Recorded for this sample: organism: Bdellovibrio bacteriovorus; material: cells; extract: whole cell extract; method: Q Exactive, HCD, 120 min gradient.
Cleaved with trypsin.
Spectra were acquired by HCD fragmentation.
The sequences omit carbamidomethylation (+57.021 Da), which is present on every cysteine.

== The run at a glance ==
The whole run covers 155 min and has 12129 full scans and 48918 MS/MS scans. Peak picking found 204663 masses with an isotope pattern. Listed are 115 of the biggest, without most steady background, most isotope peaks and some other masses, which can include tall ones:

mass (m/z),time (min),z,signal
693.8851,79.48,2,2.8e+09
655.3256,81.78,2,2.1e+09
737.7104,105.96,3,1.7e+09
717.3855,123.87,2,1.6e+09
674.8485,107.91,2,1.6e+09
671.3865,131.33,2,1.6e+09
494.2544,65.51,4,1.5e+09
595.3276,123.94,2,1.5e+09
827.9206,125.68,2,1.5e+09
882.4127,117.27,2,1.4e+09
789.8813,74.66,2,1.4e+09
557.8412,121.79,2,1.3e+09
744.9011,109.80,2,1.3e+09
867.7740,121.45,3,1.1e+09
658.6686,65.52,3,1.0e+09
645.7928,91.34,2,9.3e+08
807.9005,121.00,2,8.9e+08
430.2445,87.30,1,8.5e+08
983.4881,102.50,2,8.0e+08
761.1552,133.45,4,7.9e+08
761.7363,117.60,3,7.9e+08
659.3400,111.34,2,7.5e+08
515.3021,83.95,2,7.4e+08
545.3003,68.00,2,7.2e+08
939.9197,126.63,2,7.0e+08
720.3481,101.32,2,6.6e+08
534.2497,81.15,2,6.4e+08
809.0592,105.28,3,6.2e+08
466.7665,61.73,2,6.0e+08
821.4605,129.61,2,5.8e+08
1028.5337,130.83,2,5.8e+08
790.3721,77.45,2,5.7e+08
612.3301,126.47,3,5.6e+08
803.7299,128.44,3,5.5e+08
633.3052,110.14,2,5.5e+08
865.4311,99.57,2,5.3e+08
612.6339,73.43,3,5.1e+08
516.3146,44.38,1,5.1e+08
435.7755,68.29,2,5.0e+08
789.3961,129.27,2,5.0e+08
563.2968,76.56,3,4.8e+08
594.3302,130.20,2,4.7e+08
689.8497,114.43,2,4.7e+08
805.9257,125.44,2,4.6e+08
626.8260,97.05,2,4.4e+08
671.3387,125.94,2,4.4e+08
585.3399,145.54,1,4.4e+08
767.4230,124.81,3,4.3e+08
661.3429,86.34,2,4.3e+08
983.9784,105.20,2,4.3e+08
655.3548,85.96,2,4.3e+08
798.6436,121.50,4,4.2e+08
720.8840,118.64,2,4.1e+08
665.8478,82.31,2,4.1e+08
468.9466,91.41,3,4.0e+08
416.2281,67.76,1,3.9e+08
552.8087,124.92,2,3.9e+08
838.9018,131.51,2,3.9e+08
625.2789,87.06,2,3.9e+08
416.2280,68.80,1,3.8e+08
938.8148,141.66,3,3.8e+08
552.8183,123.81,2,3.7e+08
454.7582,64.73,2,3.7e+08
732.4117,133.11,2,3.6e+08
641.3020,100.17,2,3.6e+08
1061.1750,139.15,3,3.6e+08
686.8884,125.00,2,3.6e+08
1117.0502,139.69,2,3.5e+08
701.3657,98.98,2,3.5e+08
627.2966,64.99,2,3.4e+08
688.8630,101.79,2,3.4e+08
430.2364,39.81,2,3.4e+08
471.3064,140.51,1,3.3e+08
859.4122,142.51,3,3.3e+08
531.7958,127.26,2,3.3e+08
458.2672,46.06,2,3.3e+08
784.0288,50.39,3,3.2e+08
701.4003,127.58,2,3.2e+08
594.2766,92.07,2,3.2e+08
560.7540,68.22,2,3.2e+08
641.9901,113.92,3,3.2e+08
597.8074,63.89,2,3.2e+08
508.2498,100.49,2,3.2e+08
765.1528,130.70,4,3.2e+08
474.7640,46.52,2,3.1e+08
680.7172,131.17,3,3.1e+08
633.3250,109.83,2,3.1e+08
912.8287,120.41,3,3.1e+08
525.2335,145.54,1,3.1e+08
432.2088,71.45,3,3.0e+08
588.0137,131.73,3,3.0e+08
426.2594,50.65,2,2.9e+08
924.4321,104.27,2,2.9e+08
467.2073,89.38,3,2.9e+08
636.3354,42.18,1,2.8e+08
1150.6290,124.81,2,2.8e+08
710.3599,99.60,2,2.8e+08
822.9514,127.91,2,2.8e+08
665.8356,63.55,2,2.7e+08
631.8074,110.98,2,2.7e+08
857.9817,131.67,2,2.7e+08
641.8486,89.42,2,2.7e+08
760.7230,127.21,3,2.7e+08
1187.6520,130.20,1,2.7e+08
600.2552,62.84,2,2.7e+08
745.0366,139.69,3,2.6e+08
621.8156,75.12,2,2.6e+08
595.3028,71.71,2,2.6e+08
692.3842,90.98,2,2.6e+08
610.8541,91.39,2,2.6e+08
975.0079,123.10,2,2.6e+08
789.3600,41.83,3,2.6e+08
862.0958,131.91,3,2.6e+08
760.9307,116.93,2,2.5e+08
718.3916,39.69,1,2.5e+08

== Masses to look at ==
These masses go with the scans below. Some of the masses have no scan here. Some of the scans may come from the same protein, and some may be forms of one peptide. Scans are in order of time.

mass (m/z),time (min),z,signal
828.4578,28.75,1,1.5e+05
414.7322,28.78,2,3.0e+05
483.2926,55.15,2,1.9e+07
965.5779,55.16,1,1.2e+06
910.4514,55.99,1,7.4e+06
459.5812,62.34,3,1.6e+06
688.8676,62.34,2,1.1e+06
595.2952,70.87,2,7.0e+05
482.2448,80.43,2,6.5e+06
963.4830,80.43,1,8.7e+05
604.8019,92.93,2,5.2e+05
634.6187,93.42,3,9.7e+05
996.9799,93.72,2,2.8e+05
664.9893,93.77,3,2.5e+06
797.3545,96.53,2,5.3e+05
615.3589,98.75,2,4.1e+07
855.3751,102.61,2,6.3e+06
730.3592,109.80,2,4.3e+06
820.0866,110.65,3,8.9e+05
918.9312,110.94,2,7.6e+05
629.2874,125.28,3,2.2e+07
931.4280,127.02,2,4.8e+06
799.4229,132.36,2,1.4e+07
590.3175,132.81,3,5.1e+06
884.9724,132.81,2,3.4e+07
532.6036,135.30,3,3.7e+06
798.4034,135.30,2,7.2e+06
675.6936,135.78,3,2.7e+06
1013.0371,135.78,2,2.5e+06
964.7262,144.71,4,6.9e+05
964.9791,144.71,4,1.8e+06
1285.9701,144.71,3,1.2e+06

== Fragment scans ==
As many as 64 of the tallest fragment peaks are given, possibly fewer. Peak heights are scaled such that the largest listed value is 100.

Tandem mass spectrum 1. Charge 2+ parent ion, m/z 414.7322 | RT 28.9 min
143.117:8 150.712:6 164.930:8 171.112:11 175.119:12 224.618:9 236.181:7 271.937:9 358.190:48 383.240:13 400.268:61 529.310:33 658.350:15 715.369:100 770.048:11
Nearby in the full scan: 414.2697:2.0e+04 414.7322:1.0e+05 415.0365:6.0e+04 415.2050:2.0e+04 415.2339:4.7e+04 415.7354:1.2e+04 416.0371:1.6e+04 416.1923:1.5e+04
Likeliest peptide: LGEEPKR
Conf.: near certain
Peak labels: 175.12 (y1), 400.27 (y3), 529.31 (y4), 658.35 (y5), 715.37 (y6), 358.19 (y6 2+), 171.11 (b2), 383.24 (y3-NH3), 143.12 (a2)

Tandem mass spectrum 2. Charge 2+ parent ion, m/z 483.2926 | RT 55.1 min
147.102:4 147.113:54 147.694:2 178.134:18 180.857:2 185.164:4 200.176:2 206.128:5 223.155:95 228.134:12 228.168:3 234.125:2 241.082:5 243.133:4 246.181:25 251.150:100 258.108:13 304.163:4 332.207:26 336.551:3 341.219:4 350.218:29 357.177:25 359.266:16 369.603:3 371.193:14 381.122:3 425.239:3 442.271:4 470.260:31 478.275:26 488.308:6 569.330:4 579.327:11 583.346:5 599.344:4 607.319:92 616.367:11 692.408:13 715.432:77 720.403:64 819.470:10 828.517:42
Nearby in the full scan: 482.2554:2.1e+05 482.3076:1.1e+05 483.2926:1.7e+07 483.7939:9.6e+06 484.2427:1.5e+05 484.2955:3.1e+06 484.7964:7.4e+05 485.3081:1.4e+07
Likeliest peptide: HLVQELVK
Conf.: near certain
Peak labels: 147.11 (y1), 246.18 (y2), 359.27 (y3), 488.31 (y4), 616.37 (y5), 715.43 (y6), 828.52 (y7), 251.15 (b2), 350.22 (b3), 478.28 (b4), 607.32 (b5), 304.16 (b5 2+), 720.40 (b6), 819.47 (b7), 228.17 (y2-H2O), 599.34 (y5-NH3), 332.21 (b3-H2O), 223.16 (a2), 579.33 (a5), 692.41 (a6), 228.13 (int(VQ)), 243.13 (int(EL)), 258.11 (int(QE)), 341.22 (int(LVQ)), 357.18 (int(VQE)), 371.19 (int(QEL)), 470.26 (int(LVQE))

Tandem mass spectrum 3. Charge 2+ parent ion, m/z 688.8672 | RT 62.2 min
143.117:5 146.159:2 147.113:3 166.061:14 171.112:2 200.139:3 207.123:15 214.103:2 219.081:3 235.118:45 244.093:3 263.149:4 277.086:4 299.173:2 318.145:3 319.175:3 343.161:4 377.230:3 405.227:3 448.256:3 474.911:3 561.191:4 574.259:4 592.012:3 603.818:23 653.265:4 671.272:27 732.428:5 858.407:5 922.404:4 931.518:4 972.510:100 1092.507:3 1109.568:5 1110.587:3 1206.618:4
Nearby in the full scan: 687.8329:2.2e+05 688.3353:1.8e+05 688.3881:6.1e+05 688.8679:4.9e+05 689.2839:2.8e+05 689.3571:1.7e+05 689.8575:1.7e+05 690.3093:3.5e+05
Likeliest peptide: GIPHPNIVTESGR
Conf.: very likely
Peak labels: 319.18 (y3), 972.51 (y9), 1109.57 (y10), 1206.62 (y11), 603.82 (y11 2+), 171.11 (b2), 405.23 (b4), 143.12 (a2), 377.23 (a4), 207.12 (int(PH-CO)), 235.12 (int(PH))

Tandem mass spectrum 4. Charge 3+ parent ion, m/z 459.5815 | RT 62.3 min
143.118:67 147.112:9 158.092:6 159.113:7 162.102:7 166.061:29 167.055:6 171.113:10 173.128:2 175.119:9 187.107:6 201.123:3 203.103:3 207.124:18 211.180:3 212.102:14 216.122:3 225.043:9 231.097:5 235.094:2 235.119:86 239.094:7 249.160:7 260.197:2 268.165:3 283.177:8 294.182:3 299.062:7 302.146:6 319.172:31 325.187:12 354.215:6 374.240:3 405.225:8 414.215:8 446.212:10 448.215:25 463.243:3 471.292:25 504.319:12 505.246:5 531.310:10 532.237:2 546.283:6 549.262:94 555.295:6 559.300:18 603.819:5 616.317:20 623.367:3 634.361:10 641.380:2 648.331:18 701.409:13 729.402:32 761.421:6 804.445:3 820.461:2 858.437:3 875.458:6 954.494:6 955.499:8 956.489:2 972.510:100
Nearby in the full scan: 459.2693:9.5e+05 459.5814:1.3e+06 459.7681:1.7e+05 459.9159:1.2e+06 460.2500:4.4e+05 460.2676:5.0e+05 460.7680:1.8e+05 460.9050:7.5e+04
Same neutral mass as scan 3, in a different charge state and at about the same time. The peaks in common include scan 3's b2, b4, y3, y9 and y11 2+.
Likeliest peptide: GIPHPNIVTESGR
Conf.: near certain
Peak labels: 175.12 (y1), 319.17 (y3), 448.22 (y4), 549.26 (y5), 648.33 (y6), 761.42 (y7), 875.46 (y8), 972.51 (y9), 603.82 (y11 2+), 171.11 (b2), 268.17 (b3), 405.23 (b4), 616.32 (b6), 729.40 (b7), 158.09 (y1-NH3), 302.15 (y3-NH3), 532.24 (y5-NH3), 858.44 (y8-NH3), 954.49 (y9-H2O), 546.28 (y10-H2O 2+), 143.12 (a2), 701.41 (a7), 173.13 (int(VT-CO)), 201.12 (int(VT)), 203.10 (int(TE-CO)), 207.12 (int(PH-CO)), 212.10 (int(PN)), 231.10 (int(TE)), 235.12 (int(PH)), 325.19 (int(PNI)), 446.21 (int(PHPN)), 559.30 (int(PHPNI))

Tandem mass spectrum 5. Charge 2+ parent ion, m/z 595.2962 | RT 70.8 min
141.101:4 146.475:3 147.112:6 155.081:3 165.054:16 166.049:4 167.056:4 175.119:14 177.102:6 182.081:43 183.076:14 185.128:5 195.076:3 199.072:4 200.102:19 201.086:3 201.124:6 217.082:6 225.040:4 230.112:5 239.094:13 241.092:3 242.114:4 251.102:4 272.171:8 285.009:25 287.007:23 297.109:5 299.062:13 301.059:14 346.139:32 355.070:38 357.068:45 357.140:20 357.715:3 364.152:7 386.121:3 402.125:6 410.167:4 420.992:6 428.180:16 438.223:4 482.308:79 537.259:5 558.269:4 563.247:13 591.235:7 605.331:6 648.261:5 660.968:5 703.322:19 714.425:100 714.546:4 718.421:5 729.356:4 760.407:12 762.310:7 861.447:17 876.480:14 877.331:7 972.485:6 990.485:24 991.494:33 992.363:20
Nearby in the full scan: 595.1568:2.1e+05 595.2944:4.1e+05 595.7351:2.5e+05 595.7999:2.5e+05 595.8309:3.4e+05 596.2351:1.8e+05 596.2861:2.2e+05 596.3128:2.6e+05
Likeliest peptide: AQETYDPIPR
Conf.: near certain
Peak labels: 175.12 (y1), 272.17 (y2), 482.31 (y4), 760.41 (y6), 861.45 (y7), 990.49 (y8), 200.10 (b2), 972.49 (y8-H2O), 183.08 (b2-NH3)

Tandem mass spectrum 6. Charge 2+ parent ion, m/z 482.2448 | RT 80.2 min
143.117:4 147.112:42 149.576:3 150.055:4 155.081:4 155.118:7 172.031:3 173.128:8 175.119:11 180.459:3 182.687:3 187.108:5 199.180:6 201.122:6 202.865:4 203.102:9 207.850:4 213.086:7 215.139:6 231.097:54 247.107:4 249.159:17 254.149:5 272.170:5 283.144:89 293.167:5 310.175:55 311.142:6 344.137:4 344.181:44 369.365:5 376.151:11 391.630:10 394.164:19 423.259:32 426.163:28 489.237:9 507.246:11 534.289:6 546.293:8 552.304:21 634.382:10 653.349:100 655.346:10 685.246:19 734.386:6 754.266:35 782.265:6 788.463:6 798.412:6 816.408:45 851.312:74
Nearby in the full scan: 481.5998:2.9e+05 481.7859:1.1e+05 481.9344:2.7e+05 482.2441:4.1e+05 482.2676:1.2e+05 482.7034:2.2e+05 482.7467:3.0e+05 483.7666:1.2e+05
Likeliest peptide: FYTELYK
Conf.: near certain
Peak labels: 147.11 (y1), 310.18 (y2), 423.26 (y3), 552.30 (y4), 653.35 (y5), 816.41 (y6), 311.14 (b2), 534.29 (y4-H2O), 283.14 (a2), 203.10 (int(TE-CO)), 213.09 (int(TE-H2O)), 231.10 (int(TE)), 344.18 (int(TEL)), 507.25 (int(YTEL))

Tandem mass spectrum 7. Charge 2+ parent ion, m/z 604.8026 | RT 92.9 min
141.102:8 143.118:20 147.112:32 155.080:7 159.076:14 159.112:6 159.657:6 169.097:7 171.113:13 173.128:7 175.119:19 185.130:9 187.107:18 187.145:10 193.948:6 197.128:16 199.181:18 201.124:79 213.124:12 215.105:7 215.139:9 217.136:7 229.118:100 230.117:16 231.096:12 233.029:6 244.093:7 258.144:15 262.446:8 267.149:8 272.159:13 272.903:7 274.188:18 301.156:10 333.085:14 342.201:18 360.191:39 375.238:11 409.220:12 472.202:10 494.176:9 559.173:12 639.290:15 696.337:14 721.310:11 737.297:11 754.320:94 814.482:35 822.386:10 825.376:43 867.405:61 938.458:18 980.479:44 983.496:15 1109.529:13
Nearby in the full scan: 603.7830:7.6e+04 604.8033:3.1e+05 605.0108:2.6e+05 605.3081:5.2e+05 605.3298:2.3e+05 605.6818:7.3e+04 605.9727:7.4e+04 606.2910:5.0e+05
Likeliest peptide: VELLN[Deamidated]GCFQK
Conf.: near certain
Peak labels: 147.11 (y1), 639.29 (y5), 754.32 (y6), 867.41 (y7), 980.48 (y8), 1109.53 (y9), 229.12 (b2), 342.20 (b3), 258.14 (y2-NH3), 737.30 (y6-NH3), 201.12 (a2), 333.09 (int(N[Deamidated]GC))

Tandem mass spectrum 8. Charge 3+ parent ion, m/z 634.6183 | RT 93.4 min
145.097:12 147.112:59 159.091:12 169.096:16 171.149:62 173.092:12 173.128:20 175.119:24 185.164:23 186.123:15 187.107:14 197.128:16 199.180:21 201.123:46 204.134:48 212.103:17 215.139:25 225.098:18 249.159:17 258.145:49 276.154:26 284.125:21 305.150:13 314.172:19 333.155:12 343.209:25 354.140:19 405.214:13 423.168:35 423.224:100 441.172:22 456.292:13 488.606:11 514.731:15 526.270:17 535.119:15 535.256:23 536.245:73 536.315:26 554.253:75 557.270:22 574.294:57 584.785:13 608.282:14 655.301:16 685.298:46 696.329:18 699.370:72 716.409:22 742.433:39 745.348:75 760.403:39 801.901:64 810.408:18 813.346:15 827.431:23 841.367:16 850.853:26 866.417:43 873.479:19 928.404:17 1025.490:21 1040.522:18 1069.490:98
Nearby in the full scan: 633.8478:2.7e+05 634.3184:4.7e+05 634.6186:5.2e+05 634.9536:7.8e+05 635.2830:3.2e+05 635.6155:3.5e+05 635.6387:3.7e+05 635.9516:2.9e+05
Likeliest peptide: TDHSIMQDM[Oxidation]QYIFEK
Conf.: near certain
Peak labels: 147.11 (y1), 276.15 (y2), 423.22 (y3), 536.32 (y4), 699.37 (y5), 827.43 (y6), 354.14 (b3), 441.17 (b4), 554.25 (b5), 685.30 (b6), 813.35 (b7), 258.15 (y2-H2O), 405.21 (y3-H2O), 810.41 (y6-NH3), 1025.49 (y8-CH4SO), 423.17 (b4-H2O), 536.25 (b5-H2O)

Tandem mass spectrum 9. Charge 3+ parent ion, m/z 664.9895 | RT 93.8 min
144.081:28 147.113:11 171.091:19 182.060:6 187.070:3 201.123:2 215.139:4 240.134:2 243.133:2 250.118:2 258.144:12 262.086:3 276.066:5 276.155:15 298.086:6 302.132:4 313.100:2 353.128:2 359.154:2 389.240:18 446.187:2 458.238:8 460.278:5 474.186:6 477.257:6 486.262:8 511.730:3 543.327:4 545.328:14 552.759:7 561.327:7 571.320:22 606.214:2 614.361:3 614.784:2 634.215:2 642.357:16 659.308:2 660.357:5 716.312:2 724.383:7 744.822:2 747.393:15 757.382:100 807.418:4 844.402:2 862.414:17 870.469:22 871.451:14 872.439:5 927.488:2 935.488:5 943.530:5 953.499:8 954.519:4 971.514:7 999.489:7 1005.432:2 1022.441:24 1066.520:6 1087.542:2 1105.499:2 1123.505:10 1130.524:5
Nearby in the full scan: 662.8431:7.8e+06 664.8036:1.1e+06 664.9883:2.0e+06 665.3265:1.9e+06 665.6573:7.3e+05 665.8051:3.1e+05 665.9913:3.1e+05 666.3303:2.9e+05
Likeliest peptide: REATLADLTCDSDGVIEK
Conf.: near certain
Peak labels: 147.11 (y1), 276.16 (y2), 389.24 (y3), 545.33 (y5), 660.36 (y6), 747.39 (y7), 862.41 (y8), 1022.44 (y9), 511.73 (y9 2+), 1123.51 (y10), 458.24 (b4), 571.32 (b5), 642.36 (b6), 757.38 (b7), 870.47 (b8), 971.51 (b9), 486.26 (b9 2+), 258.14 (y2-H2O), 844.40 (y8-H2O), 953.50 (b9-H2O), 477.26 (b9-H2O 2+), 614.78 (b11-H2O 2+), 716.31 (b13-NH3 2+), 744.82 (b14-NH3 2+), 543.33 (a5), 614.36 (a6), 659.31 (precursor-NH3 3+), 187.07 (int(AD)), 215.14 (int(TL)), 243.13 (int(IE)), 262.09 (int(TC)), 276.07 (int(CD)), 359.15 (int(SDGV))

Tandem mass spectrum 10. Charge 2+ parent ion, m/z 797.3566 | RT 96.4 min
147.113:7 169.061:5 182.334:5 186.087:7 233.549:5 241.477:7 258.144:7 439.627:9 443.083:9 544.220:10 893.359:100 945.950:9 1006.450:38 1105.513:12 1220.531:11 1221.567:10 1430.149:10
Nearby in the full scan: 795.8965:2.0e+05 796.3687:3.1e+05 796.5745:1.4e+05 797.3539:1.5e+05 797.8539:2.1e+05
Likeliest peptide: SASQDVIPFDDDER
Conf.: very likely
Peak labels: 893.36 (y7), 1006.45 (y8), 1105.51 (y9), 1220.53 (y10)

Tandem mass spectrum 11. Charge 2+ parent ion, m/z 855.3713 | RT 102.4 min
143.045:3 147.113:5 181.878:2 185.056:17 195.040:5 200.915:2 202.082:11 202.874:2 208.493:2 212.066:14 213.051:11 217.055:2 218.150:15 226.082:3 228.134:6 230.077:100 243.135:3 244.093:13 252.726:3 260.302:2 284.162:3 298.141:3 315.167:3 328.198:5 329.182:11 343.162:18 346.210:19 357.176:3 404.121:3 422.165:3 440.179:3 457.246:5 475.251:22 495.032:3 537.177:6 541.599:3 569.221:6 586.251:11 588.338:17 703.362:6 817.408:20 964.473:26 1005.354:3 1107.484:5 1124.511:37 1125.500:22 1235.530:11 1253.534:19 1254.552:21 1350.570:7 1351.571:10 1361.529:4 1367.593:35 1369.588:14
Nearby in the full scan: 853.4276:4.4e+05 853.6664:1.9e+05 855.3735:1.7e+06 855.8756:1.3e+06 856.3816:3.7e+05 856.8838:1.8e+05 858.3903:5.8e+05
Likeliest peptide: DNINECFNDLEQAK
Conf.: very likely
Peak labels: 147.11 (y1), 218.15 (y2), 346.21 (y3), 475.25 (y4), 588.34 (y5), 703.36 (y6), 817.41 (y7), 964.47 (y8), 1124.51 (y9), 1253.53 (y10), 1367.59 (y11), 230.08 (b2), 343.16 (b3), 586.25 (b5), 328.20 (y3-H2O), 329.18 (y3-NH3), 457.25 (y4-H2O), 1107.48 (y9-NH3), 1235.53 (y10-H2O), 1350.57 (y11-NH3), 212.07 (b2-H2O), 213.05 (b2-NH3), 440.18 (b4-NH3), 569.22 (b5-NH3), 202.08 (a2), 315.17 (a3), 226.08 (int(NE-H2O)), 228.13 (int(NI)), 243.14 (int(LE)), 244.09 (int(NE)), 357.18 (int(INE)), 537.18 (int(CFND)), 1351.57 (y11-NH3 iso1)

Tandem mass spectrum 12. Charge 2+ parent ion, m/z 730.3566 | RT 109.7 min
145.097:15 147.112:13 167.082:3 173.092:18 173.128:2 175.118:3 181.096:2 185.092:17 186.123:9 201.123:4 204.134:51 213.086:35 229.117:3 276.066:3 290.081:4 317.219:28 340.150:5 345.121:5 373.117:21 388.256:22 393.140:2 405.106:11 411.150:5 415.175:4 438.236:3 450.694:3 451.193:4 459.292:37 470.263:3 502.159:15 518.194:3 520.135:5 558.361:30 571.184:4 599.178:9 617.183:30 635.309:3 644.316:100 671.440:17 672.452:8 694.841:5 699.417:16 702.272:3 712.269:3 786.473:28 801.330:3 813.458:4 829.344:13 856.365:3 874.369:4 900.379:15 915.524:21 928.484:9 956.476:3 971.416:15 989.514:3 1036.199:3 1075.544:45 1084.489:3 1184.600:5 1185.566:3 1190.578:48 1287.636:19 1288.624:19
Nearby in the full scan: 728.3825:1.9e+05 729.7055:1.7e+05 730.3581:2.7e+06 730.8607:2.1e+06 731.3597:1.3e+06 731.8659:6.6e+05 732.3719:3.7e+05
Likeliest peptide: ATPDCEDIVAALGK
Conf.: near certain
Peak labels: 147.11 (y1), 204.13 (y2), 317.22 (y3), 388.26 (y4), 459.29 (y5), 558.36 (y6), 671.44 (y7), 786.47 (y8), 915.52 (y9), 1075.54 (y10), 1190.58 (y11), 1287.64 (y12), 644.32 (y12 2+), 694.84 (y13 2+), 173.09 (b2), 186.12 (y2-H2O), 635.31 (y12-H2O 2+), 145.10 (a2), 185.09 (int(PD-CO)), 201.12 (int(DI-CO)), 213.09 (int(PD)), 229.12 (int(DI)), 276.07 (int(DC)), 290.08 (int(CE)), 373.12 (int(PDC)), 405.11 (int(DCE)), 502.16 (int(PDCE)), 518.19 (int(CEDI)), 520.14 (int(DCED)), 617.18 (int(PDCED))

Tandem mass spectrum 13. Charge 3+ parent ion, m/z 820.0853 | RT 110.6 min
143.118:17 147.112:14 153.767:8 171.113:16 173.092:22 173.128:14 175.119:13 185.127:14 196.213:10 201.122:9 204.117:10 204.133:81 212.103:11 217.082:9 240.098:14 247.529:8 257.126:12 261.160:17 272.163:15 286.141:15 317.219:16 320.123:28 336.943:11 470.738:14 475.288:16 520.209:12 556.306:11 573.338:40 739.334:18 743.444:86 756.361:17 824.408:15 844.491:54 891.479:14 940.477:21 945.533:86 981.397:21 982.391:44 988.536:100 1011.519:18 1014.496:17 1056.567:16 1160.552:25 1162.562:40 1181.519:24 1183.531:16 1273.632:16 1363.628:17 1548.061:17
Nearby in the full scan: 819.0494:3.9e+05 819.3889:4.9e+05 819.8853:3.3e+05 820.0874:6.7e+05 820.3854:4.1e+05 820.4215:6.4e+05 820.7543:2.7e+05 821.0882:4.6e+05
Likeliest peptide: VADLNNEIAAASSEQTTGIQQIGK
Conf.: near certain
Peak labels: 147.11 (y1), 204.13 (y2), 317.22 (y3), 573.34 (y5), 743.44 (y7), 844.49 (y8), 945.53 (y9), 171.11 (b2), 286.14 (b3), 756.36 (b7), 940.48 (b9), 1011.52 (b10), 556.31 (y5-NH3), 1056.57 (y10-NH3), 739.33 (b7-NH3), 143.12 (a2), 185.13 (int(IA)), 217.08 (int(SE)), 257.13 (int(QQ)), 272.16 (int(TGI))

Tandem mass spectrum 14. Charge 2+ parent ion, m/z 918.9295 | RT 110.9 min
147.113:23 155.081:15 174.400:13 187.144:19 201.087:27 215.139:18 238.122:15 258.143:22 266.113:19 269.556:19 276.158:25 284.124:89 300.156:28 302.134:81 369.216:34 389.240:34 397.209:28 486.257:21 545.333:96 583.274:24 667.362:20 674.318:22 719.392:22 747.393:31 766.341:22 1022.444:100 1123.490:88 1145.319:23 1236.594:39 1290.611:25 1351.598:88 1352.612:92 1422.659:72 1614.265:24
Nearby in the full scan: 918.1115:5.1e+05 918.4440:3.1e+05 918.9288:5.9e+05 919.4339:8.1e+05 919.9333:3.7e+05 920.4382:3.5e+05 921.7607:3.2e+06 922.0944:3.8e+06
Compared with scan 9, this peptide measures about 156.10 Da lighter. Recurring here: scan 9's y1, y2, y3, y5, y7, y9 and y10. Moved by the same mass: scan 9's b4 to 302.13 (b3 here), b6 to 486.26 (b5 here).
Likeliest peptide: EATLADLTCDSDGVIEK
Conf.: near certain
Peak labels: 147.11 (y1), 276.16 (y2), 389.24 (y3), 545.33 (y5), 747.39 (y7), 1022.44 (y9), 1123.49 (y10), 1236.59 (y11), 1351.60 (y12), 1422.66 (y13), 201.09 (b2), 302.13 (b3), 486.26 (b5), 258.14 (y2-H2O), 284.12 (b3-H2O), 397.21 (b4-H2O), 583.27 (b6-H2O), 187.14 (int(TL-CO)), 215.14 (int(TL)), 300.16 (int(LAD)), 1352.61 (y12 iso1)

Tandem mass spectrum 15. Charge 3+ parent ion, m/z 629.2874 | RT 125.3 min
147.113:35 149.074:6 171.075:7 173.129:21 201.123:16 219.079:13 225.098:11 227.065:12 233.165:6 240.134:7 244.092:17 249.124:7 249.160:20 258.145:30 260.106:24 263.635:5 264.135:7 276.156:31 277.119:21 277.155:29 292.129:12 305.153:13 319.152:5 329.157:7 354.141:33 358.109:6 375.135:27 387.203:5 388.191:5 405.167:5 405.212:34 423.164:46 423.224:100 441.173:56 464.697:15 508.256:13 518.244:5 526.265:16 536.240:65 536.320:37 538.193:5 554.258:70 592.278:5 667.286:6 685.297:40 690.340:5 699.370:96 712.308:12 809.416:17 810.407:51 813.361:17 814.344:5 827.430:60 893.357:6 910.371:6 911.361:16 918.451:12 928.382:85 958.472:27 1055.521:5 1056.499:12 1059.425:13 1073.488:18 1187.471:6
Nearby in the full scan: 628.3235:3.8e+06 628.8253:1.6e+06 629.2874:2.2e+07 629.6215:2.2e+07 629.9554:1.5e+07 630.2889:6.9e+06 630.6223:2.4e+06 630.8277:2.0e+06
Compared with scan 8, this peptide measures about 15.99 Da lighter. The peaks in common include that scan's b5, b6, b7, y1, y2, y3, y5 and y6.
Likeliest peptide: TDHSIMQDMQYIFEK
Conf.: near certain
Peak labels: 147.11 (y1), 276.16 (y2), 423.22 (y3), 699.37 (y5), 827.43 (y6), 958.47 (y7), 1073.49 (y8), 354.14 (b3), 441.17 (b4), 554.26 (b5), 685.30 (b6), 813.36 (b7), 928.38 (b8), 464.70 (b8 2+), 1059.43 (b9), 258.15 (y2-H2O), 405.21 (y3-H2O), 809.42 (y6-H2O), 810.41 (y6-NH3), 592.28 (y9-H2O 2+), 423.16 (b4-H2O), 667.29 (b6-H2O), 910.37 (b8-H2O), 911.36 (b8-NH3), 526.27 (a5), 173.13 (int(SI-CO)), 201.12 (int(SI)), 225.10 (int(HS)), 244.09 (int(QD)), 249.12 (int(FE-CO)), 249.16 (int(YI-CO)), 260.11 (int(MQ)), 264.14 (int(QY-CO)), 277.12 (int(FE)), 277.16 (int(YI)), 292.13 (int(QY)), 375.14 (int(MQD)), 538.19 (int(DMQY))

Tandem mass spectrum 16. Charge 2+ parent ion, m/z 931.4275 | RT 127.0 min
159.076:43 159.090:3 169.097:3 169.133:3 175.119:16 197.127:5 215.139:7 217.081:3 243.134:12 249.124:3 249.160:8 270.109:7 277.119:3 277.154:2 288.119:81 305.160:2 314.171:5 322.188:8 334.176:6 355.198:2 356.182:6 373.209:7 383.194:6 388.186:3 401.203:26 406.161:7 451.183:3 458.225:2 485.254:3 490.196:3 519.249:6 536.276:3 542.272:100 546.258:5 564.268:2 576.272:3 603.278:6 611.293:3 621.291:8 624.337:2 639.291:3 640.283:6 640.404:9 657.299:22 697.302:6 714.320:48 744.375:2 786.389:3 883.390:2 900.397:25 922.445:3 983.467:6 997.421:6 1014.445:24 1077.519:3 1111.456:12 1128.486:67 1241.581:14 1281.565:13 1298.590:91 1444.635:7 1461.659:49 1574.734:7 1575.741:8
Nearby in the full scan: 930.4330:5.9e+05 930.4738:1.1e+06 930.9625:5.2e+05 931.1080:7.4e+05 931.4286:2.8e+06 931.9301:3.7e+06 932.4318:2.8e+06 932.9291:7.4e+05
Likeliest peptide: SAELYGINNWGN[Deamidated]GYFR
Conf.: near certain
Peak labels: 175.12 (y1), 322.19 (y2), 485.25 (y3), 542.27 (y4), 657.30 (y5), 714.32 (y6), 900.40 (y7), 1014.45 (y8), 1128.49 (y9), 1241.58 (y10), 1298.59 (y11), 1461.66 (y12), 1574.73 (y13), 159.08 (b2), 288.12 (b3), 401.20 (b4), 564.27 (b5), 621.29 (b6), 305.16 (y2-NH3), 997.42 (y8-NH3), 1111.46 (y9-NH3), 1281.57 (y11-NH3), 1444.64 (y12-NH3), 270.11 (b3-H2O), 383.19 (b4-H2O), 546.26 (b5-H2O), 603.28 (b6-H2O), 373.21 (a4), 215.14 (int(EL-CO)), 243.13 (int(EL)), 249.16 (int(LY-CO)), 277.15 (int(LY)), 314.17 (int(AEL)), 334.18 (int(LYG)), 159.09 (Imm-W), 1575.74 (y13 iso1)

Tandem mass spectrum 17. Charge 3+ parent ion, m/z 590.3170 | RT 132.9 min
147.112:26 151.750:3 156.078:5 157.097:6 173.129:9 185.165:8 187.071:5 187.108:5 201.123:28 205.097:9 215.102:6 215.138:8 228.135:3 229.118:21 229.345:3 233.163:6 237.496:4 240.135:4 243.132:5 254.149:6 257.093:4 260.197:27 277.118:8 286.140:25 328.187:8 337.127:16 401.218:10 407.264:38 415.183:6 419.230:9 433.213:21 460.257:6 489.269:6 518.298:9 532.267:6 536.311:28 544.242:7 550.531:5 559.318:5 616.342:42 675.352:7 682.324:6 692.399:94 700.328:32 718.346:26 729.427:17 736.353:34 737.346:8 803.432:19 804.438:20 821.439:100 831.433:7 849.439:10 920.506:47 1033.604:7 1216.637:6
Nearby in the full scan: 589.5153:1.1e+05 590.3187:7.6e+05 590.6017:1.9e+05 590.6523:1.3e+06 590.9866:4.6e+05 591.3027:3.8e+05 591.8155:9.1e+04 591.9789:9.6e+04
Likeliest peptide: FGLTSTEIVEGVEFLK
Conf.: near certain
Peak labels: 147.11 (y1), 260.20 (y2), 407.26 (y3), 536.31 (y4), 692.40 (y6), 821.44 (y7), 920.51 (y8), 1033.60 (y9), 205.10 (b2), 419.23 (b4), 736.35 (b7), 849.44 (b8), 518.30 (y4-H2O), 803.43 (y7-H2O), 401.22 (b4-H2O), 718.35 (b7-H2O), 831.43 (b8-H2O), 157.10 (int(GV)), 187.07 (int(EG)), 201.12 (int(VE-CO)), 215.14 (int(LT)), 229.12 (int(VE)), 243.13 (int(EI)), 277.12 (int(EF)), 286.14 (int(VEG)), 415.18 (int(EGVE)), 489.27 (int(VEFL)), 804.44 (y7-H2O iso1)

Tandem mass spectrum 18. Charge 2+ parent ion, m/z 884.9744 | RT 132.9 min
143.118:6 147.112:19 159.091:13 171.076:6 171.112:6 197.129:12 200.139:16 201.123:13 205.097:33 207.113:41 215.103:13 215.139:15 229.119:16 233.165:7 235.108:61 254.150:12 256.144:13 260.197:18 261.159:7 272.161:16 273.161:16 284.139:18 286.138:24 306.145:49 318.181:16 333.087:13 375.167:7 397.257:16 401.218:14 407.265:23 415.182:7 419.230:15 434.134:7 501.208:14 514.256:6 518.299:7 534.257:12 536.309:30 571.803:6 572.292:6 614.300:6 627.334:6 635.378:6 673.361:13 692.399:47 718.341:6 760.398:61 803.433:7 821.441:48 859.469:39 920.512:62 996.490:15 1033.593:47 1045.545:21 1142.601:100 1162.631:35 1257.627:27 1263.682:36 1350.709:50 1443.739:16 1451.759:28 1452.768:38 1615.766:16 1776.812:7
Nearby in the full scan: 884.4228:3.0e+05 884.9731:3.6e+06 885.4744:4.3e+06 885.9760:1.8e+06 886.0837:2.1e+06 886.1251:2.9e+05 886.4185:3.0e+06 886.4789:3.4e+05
Same neutral mass as scan 17, at another charge and at about the same time. The peaks in common include that scan's y1, y2, y3, y4, y6, y7, y8 and y9.
Likeliest peptide: FGLTSTEIVEGVEFLK
Conf.: near certain
Peak labels: 147.11 (y1), 260.20 (y2), 407.27 (y3), 536.31 (y4), 635.38 (y5), 692.40 (y6), 821.44 (y7), 920.51 (y8), 1033.59 (y9), 1162.63 (y10), 1263.68 (y11), 1350.71 (y12), 1451.76 (y13), 205.10 (b2), 318.18 (b3), 419.23 (b4), 518.30 (y4-H2O), 803.43 (y7-H2O), 401.22 (b4-H2O), 718.34 (b7-H2O), 254.15 (int(GLT-H2O)), 272.16 (int(GLT)), 286.14 (int(VEG)), 415.18 (int(EGVE)), 1452.77 (y13 iso1)

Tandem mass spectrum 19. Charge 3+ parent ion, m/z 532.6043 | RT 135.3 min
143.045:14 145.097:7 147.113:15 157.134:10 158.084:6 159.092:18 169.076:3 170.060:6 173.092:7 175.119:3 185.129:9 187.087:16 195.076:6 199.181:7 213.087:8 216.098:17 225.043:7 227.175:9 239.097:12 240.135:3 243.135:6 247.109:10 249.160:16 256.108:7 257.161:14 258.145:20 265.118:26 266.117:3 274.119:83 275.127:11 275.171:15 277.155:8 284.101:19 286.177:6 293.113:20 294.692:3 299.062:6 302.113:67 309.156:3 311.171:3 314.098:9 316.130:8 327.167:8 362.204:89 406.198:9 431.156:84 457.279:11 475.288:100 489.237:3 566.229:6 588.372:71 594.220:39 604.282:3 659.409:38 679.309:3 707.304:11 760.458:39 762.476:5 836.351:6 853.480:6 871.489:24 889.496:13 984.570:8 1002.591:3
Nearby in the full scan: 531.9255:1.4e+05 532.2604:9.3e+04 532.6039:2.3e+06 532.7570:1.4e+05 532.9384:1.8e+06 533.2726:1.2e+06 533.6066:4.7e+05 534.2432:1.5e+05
Likeliest peptide: DWEYIETAILSQK
Conf.: near certain
Peak labels: 147.11 (y1), 275.17 (y2), 362.20 (y3), 475.29 (y4), 588.37 (y5), 294.69 (y5 2+), 659.41 (y6), 760.46 (y7), 889.50 (y8), 1002.59 (y9), 302.11 (b2), 431.16 (b3), 594.22 (b4), 707.30 (b5), 836.35 (b6), 257.16 (y2-H2O), 258.15 (y2-NH3), 173.09 (y3-NH3 2+), 457.28 (y4-H2O), 286.18 (y5-NH3 2+), 871.49 (y8-H2O), 984.57 (y9-H2O), 284.10 (b2-H2O), 274.12 (a2), 566.23 (a4), 679.31 (a5), 157.13 (int(AI-CO)), 185.13 (int(AI)), 199.18 (int(IL-CO)), 216.10 (int(SQ)), 227.18 (int(IL)), 243.14 (int(IE)), 249.16 (int(YI-CO)), 265.12 (int(EY-CO)), 277.16 (int(YI)), 293.11 (int(EY)), 316.13 (int(WE)), 406.20 (int(EYI)), 159.09 (Imm-W)

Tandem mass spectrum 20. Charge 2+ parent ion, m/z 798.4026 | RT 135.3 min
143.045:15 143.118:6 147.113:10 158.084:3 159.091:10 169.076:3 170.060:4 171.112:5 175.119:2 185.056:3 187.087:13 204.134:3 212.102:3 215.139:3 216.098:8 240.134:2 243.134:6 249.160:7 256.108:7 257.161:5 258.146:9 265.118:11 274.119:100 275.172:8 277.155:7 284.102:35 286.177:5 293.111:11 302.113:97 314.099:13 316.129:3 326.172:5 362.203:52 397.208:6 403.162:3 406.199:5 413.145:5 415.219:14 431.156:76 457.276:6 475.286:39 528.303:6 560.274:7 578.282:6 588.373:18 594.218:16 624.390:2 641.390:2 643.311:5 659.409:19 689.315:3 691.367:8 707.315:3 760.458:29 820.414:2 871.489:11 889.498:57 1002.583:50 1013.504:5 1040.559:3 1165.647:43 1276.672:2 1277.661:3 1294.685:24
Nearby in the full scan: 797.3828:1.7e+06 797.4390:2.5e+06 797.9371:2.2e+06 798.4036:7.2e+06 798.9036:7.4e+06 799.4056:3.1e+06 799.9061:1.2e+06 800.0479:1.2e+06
The same neutral mass as scan 19, at another charge and at about the same time. Recurring here: scan 19's y2, y3, y4, y5, y6, y7, y8 and y9.
Likeliest peptide: DWEYIETAILSQK
Conf.: near certain
Peak labels: 147.11 (y1), 275.17 (y2), 362.20 (y3), 475.29 (y4), 588.37 (y5), 659.41 (y6), 760.46 (y7), 889.50 (y8), 1002.58 (y9), 1165.65 (y10), 1294.69 (y11), 302.11 (b2), 431.16 (b3), 594.22 (b4), 257.16 (y2-H2O), 258.15 (y2-NH3), 457.28 (y4-H2O), 641.39 (y6-H2O), 871.49 (y8-H2O), 1276.67 (y11-H2O), 1277.66 (y11-NH3), 284.10 (b2-H2O), 413.15 (b3-H2O), 274.12 (a2), 403.16 (a3), 215.14 (int(IE-CO)), 216.10 (int(SQ)), 243.13 (int(IE)), 249.16 (int(YI-CO)), 265.12 (int(EY-CO)), 277.16 (int(YI)), 286.18 (int(TAI)), 293.11 (int(EY)), 316.13 (int(WE)), 406.20 (int(EYI)), 415.22 (int(IETA)), 159.09 (Imm-W)

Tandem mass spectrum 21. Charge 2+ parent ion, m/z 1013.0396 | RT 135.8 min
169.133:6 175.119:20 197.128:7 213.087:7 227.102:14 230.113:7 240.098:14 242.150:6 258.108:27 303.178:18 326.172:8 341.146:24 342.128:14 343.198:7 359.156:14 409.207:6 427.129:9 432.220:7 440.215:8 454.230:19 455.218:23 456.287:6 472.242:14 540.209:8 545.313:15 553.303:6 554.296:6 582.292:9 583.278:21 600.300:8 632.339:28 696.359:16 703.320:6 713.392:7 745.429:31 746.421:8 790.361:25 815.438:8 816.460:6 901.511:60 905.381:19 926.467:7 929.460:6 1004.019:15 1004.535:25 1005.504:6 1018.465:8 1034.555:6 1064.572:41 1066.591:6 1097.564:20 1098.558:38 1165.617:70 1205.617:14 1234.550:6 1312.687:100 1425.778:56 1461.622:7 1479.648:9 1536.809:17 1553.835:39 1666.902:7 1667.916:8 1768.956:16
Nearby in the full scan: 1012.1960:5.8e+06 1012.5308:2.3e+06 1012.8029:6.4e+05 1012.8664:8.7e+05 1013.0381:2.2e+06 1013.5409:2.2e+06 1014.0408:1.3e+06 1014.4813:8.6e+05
Likeliest peptide: QETLQLFTYGVLSLEQR
Conf.: near certain
Peak labels: 175.12 (y1), 303.18 (y2), 432.22 (y3), 545.31 (y4), 632.34 (y5), 745.43 (y6), 901.51 (y8), 1064.57 (y9), 1165.62 (y10), 1312.69 (y11), 1425.78 (y12), 1553.84 (y13), 1666.90 (y14), 258.11 (b2), 359.16 (b3), 472.24 (b4), 600.30 (b5), 713.39 (b6), 1536.81 (y13-NH3), 240.10 (b2-H2O), 341.15 (b3-H2O), 342.13 (b3-NH3), 454.23 (b4-H2O), 455.22 (b4-NH3), 582.29 (b5-H2O), 583.28 (b5-NH3), 696.36 (b6-NH3), 230.11 (a2), 1004.02 (precursor-H2O 2+), 1004.54 (precursor-NH3 2+), 242.15 (int(LQ)), 343.20 (int(TLQ)), 1667.92 (y14 iso1)

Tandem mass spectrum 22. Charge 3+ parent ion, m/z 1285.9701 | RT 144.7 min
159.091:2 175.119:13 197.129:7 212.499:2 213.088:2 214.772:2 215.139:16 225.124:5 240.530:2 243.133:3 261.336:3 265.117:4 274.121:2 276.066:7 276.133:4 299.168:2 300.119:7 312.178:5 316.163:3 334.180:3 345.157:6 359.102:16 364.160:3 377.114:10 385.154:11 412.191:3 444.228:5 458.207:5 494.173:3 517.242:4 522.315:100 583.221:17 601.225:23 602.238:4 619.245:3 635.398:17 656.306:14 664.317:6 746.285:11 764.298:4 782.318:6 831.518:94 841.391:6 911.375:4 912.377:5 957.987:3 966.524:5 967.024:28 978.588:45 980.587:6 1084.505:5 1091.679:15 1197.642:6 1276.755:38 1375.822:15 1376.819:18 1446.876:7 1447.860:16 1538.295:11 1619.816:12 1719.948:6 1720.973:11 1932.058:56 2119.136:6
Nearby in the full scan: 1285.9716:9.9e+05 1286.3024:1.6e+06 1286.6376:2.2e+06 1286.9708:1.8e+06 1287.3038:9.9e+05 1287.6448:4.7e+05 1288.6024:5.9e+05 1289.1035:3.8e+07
Likeliest peptide: ELCDTYFSNFSVFQSVPDSWAVGQLFPVIPIHR
Conf.: very likely
Peak labels: 175.12 (y1), 312.18 (y2), 522.32 (y4), 635.40 (y5), 831.52 (y7), 978.59 (y8), 1091.68 (y9), 1276.76 (y11), 1375.82 (y12), 1446.88 (y13), 1719.95 (y15), 1932.06 (y17), 966.52 (y17 2+), 243.13 (b2), 619.25 (b5), 225.12 (b2-H2O), 385.15 (b3-H2O), 601.23 (b5-H2O), 764.30 (b6-H2O), 911.38 (b7-H2O), 215.14 (a2), 197.13 (int(VP)), 213.09 (int(PD)), 265.12 (int(TY)), 274.12 (int(LC)), 276.07 (int(CD)), 276.13 (int(FQ)), 300.12 (int(PDS)), 345.16 (int(SWA)), 359.10 (int(CDT-H2O)), 377.11 (int(CDT)), 412.19 (int(TYF)), 656.31 (int(PDSWAV)), 159.09 (Imm-W), 1376.82 (y12 iso1)

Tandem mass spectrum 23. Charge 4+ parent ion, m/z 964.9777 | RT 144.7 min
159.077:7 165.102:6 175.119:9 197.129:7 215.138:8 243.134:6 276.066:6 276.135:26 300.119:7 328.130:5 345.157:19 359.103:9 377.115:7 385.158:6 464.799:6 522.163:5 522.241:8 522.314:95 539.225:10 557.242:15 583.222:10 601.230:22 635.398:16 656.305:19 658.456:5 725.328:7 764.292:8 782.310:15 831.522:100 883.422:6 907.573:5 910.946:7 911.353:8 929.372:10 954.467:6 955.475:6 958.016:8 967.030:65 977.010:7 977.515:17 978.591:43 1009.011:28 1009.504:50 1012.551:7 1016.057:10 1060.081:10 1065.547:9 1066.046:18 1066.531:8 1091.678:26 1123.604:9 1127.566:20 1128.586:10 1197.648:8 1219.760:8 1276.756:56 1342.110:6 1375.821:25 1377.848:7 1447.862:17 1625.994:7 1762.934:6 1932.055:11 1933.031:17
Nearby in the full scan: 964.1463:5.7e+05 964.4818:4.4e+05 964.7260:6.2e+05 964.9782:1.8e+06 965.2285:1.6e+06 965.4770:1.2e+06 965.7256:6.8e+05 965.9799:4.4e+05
Likeliest peptide: ELCDTYFSNFSVFQSVPDSWAVGQLFPVIPIHR picked at isotope +1
Conf.: very likely
Peak labels: 175.12 (y1), 522.31 (y4), 635.40 (y5), 831.52 (y7), 978.59 (y8), 1091.68 (y9), 1276.76 (y11), 1375.82 (y12), 1932.06 (y17), 1016.06 (y18 2+), 1123.60 (y20 2+), 243.13 (b2), 782.31 (b6), 929.37 (b7), 958.02 (y17-NH3 2+), 385.16 (b3-H2O), 601.23 (b5-H2O), 764.29 (b6-H2O), 911.35 (b7-H2O), 215.14 (a2), 197.13 (int(VP)), 276.07 (int(CD)), 276.14 (int(FQ)), 300.12 (int(PDS)), 345.16 (int(SWA)), 359.10 (int(CDT-H2O)), 377.12 (int(CDT)), 656.31 (int(PDSWAV))

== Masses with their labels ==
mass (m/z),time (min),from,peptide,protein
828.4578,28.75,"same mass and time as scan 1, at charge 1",LGEEPKR,speA
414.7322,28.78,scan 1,LGEEPKR,speA
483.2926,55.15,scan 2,HLVQELVK,speA
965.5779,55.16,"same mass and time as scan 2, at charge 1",HLVQELVK,speA
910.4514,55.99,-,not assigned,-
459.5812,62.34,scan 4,GIPHPNIVTESGR,speA
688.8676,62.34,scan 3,GIPHPNIVTESGR,speA
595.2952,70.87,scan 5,AQETYDPIPR,tsr
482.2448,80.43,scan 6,FYTELYK,speA
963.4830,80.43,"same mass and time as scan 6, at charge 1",FYTELYK,speA
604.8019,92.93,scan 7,VELLN[Deamidated]GCFQK,speA
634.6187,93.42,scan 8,TDHSIMQDM[Oxidation]QYIFEK,speA
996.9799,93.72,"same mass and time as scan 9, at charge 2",REATLADLTCDSDGVIEK,speA
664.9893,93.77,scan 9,REATLADLTCDSDGVIEK,speA
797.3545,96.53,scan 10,SASQDVIPFDDDER,tsr
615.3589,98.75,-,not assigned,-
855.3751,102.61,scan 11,DNINECFNDLEQAK,speA
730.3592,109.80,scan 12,ATPDCEDIVAALGK,speA
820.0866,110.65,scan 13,VADLNNEIAAASSEQTTGIQQIGK,tsr
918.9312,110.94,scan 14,EATLADLTCDSDGVIEK,speA
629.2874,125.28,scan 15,TDHSIMQDMQYIFEK,speA
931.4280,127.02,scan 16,SAELYGINNWGN[Deamidated]GYFR,speA
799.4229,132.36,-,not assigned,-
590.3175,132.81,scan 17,FGLTSTEIVEGVEFLK,speA
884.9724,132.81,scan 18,FGLTSTEIVEGVEFLK,speA
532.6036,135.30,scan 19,DWEYIETAILSQK,speA
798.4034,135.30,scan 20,DWEYIETAILSQK,speA
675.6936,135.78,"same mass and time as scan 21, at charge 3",QETLQLFTYGVLSLEQR,speA
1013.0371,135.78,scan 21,QETLQLFTYGVLSLEQR,speA
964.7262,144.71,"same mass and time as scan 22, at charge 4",ELCDTYFSNFSVFQSVPDSWAVGQLFPVIPIHR,speA
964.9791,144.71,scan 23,ELCDTYFSNFSVFQSVPDSWAVGQLFPVIPIHR picked at isotope +1,speA
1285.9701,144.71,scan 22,ELCDTYFSNFSVFQSVPDSWAVGQLFPVIPIHR,speA

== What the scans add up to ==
- Scans 1, 2, 3, 4, 6, 7, 8, 9, 11, 12, 14, 15, 16, 17, 18, 19, 20, 21, 22 and 23: 15 peptides of Biosynthetic arginine decarboxylase (speA, Q6MQU4). These scans cover residues 37-52, 101-110, 134-141, 179-191, 246-261, 296-302, 353-365, 396-410, 414-444 and 464-534 of its 662 residues.
- Scans 5, 10 and 13: 3 peptides of Methyl accepting chemotaxis protein (tsr, Q6MMZ8). These scans cover residues 113-122, 425-448 and 537-550 of its 559 residues.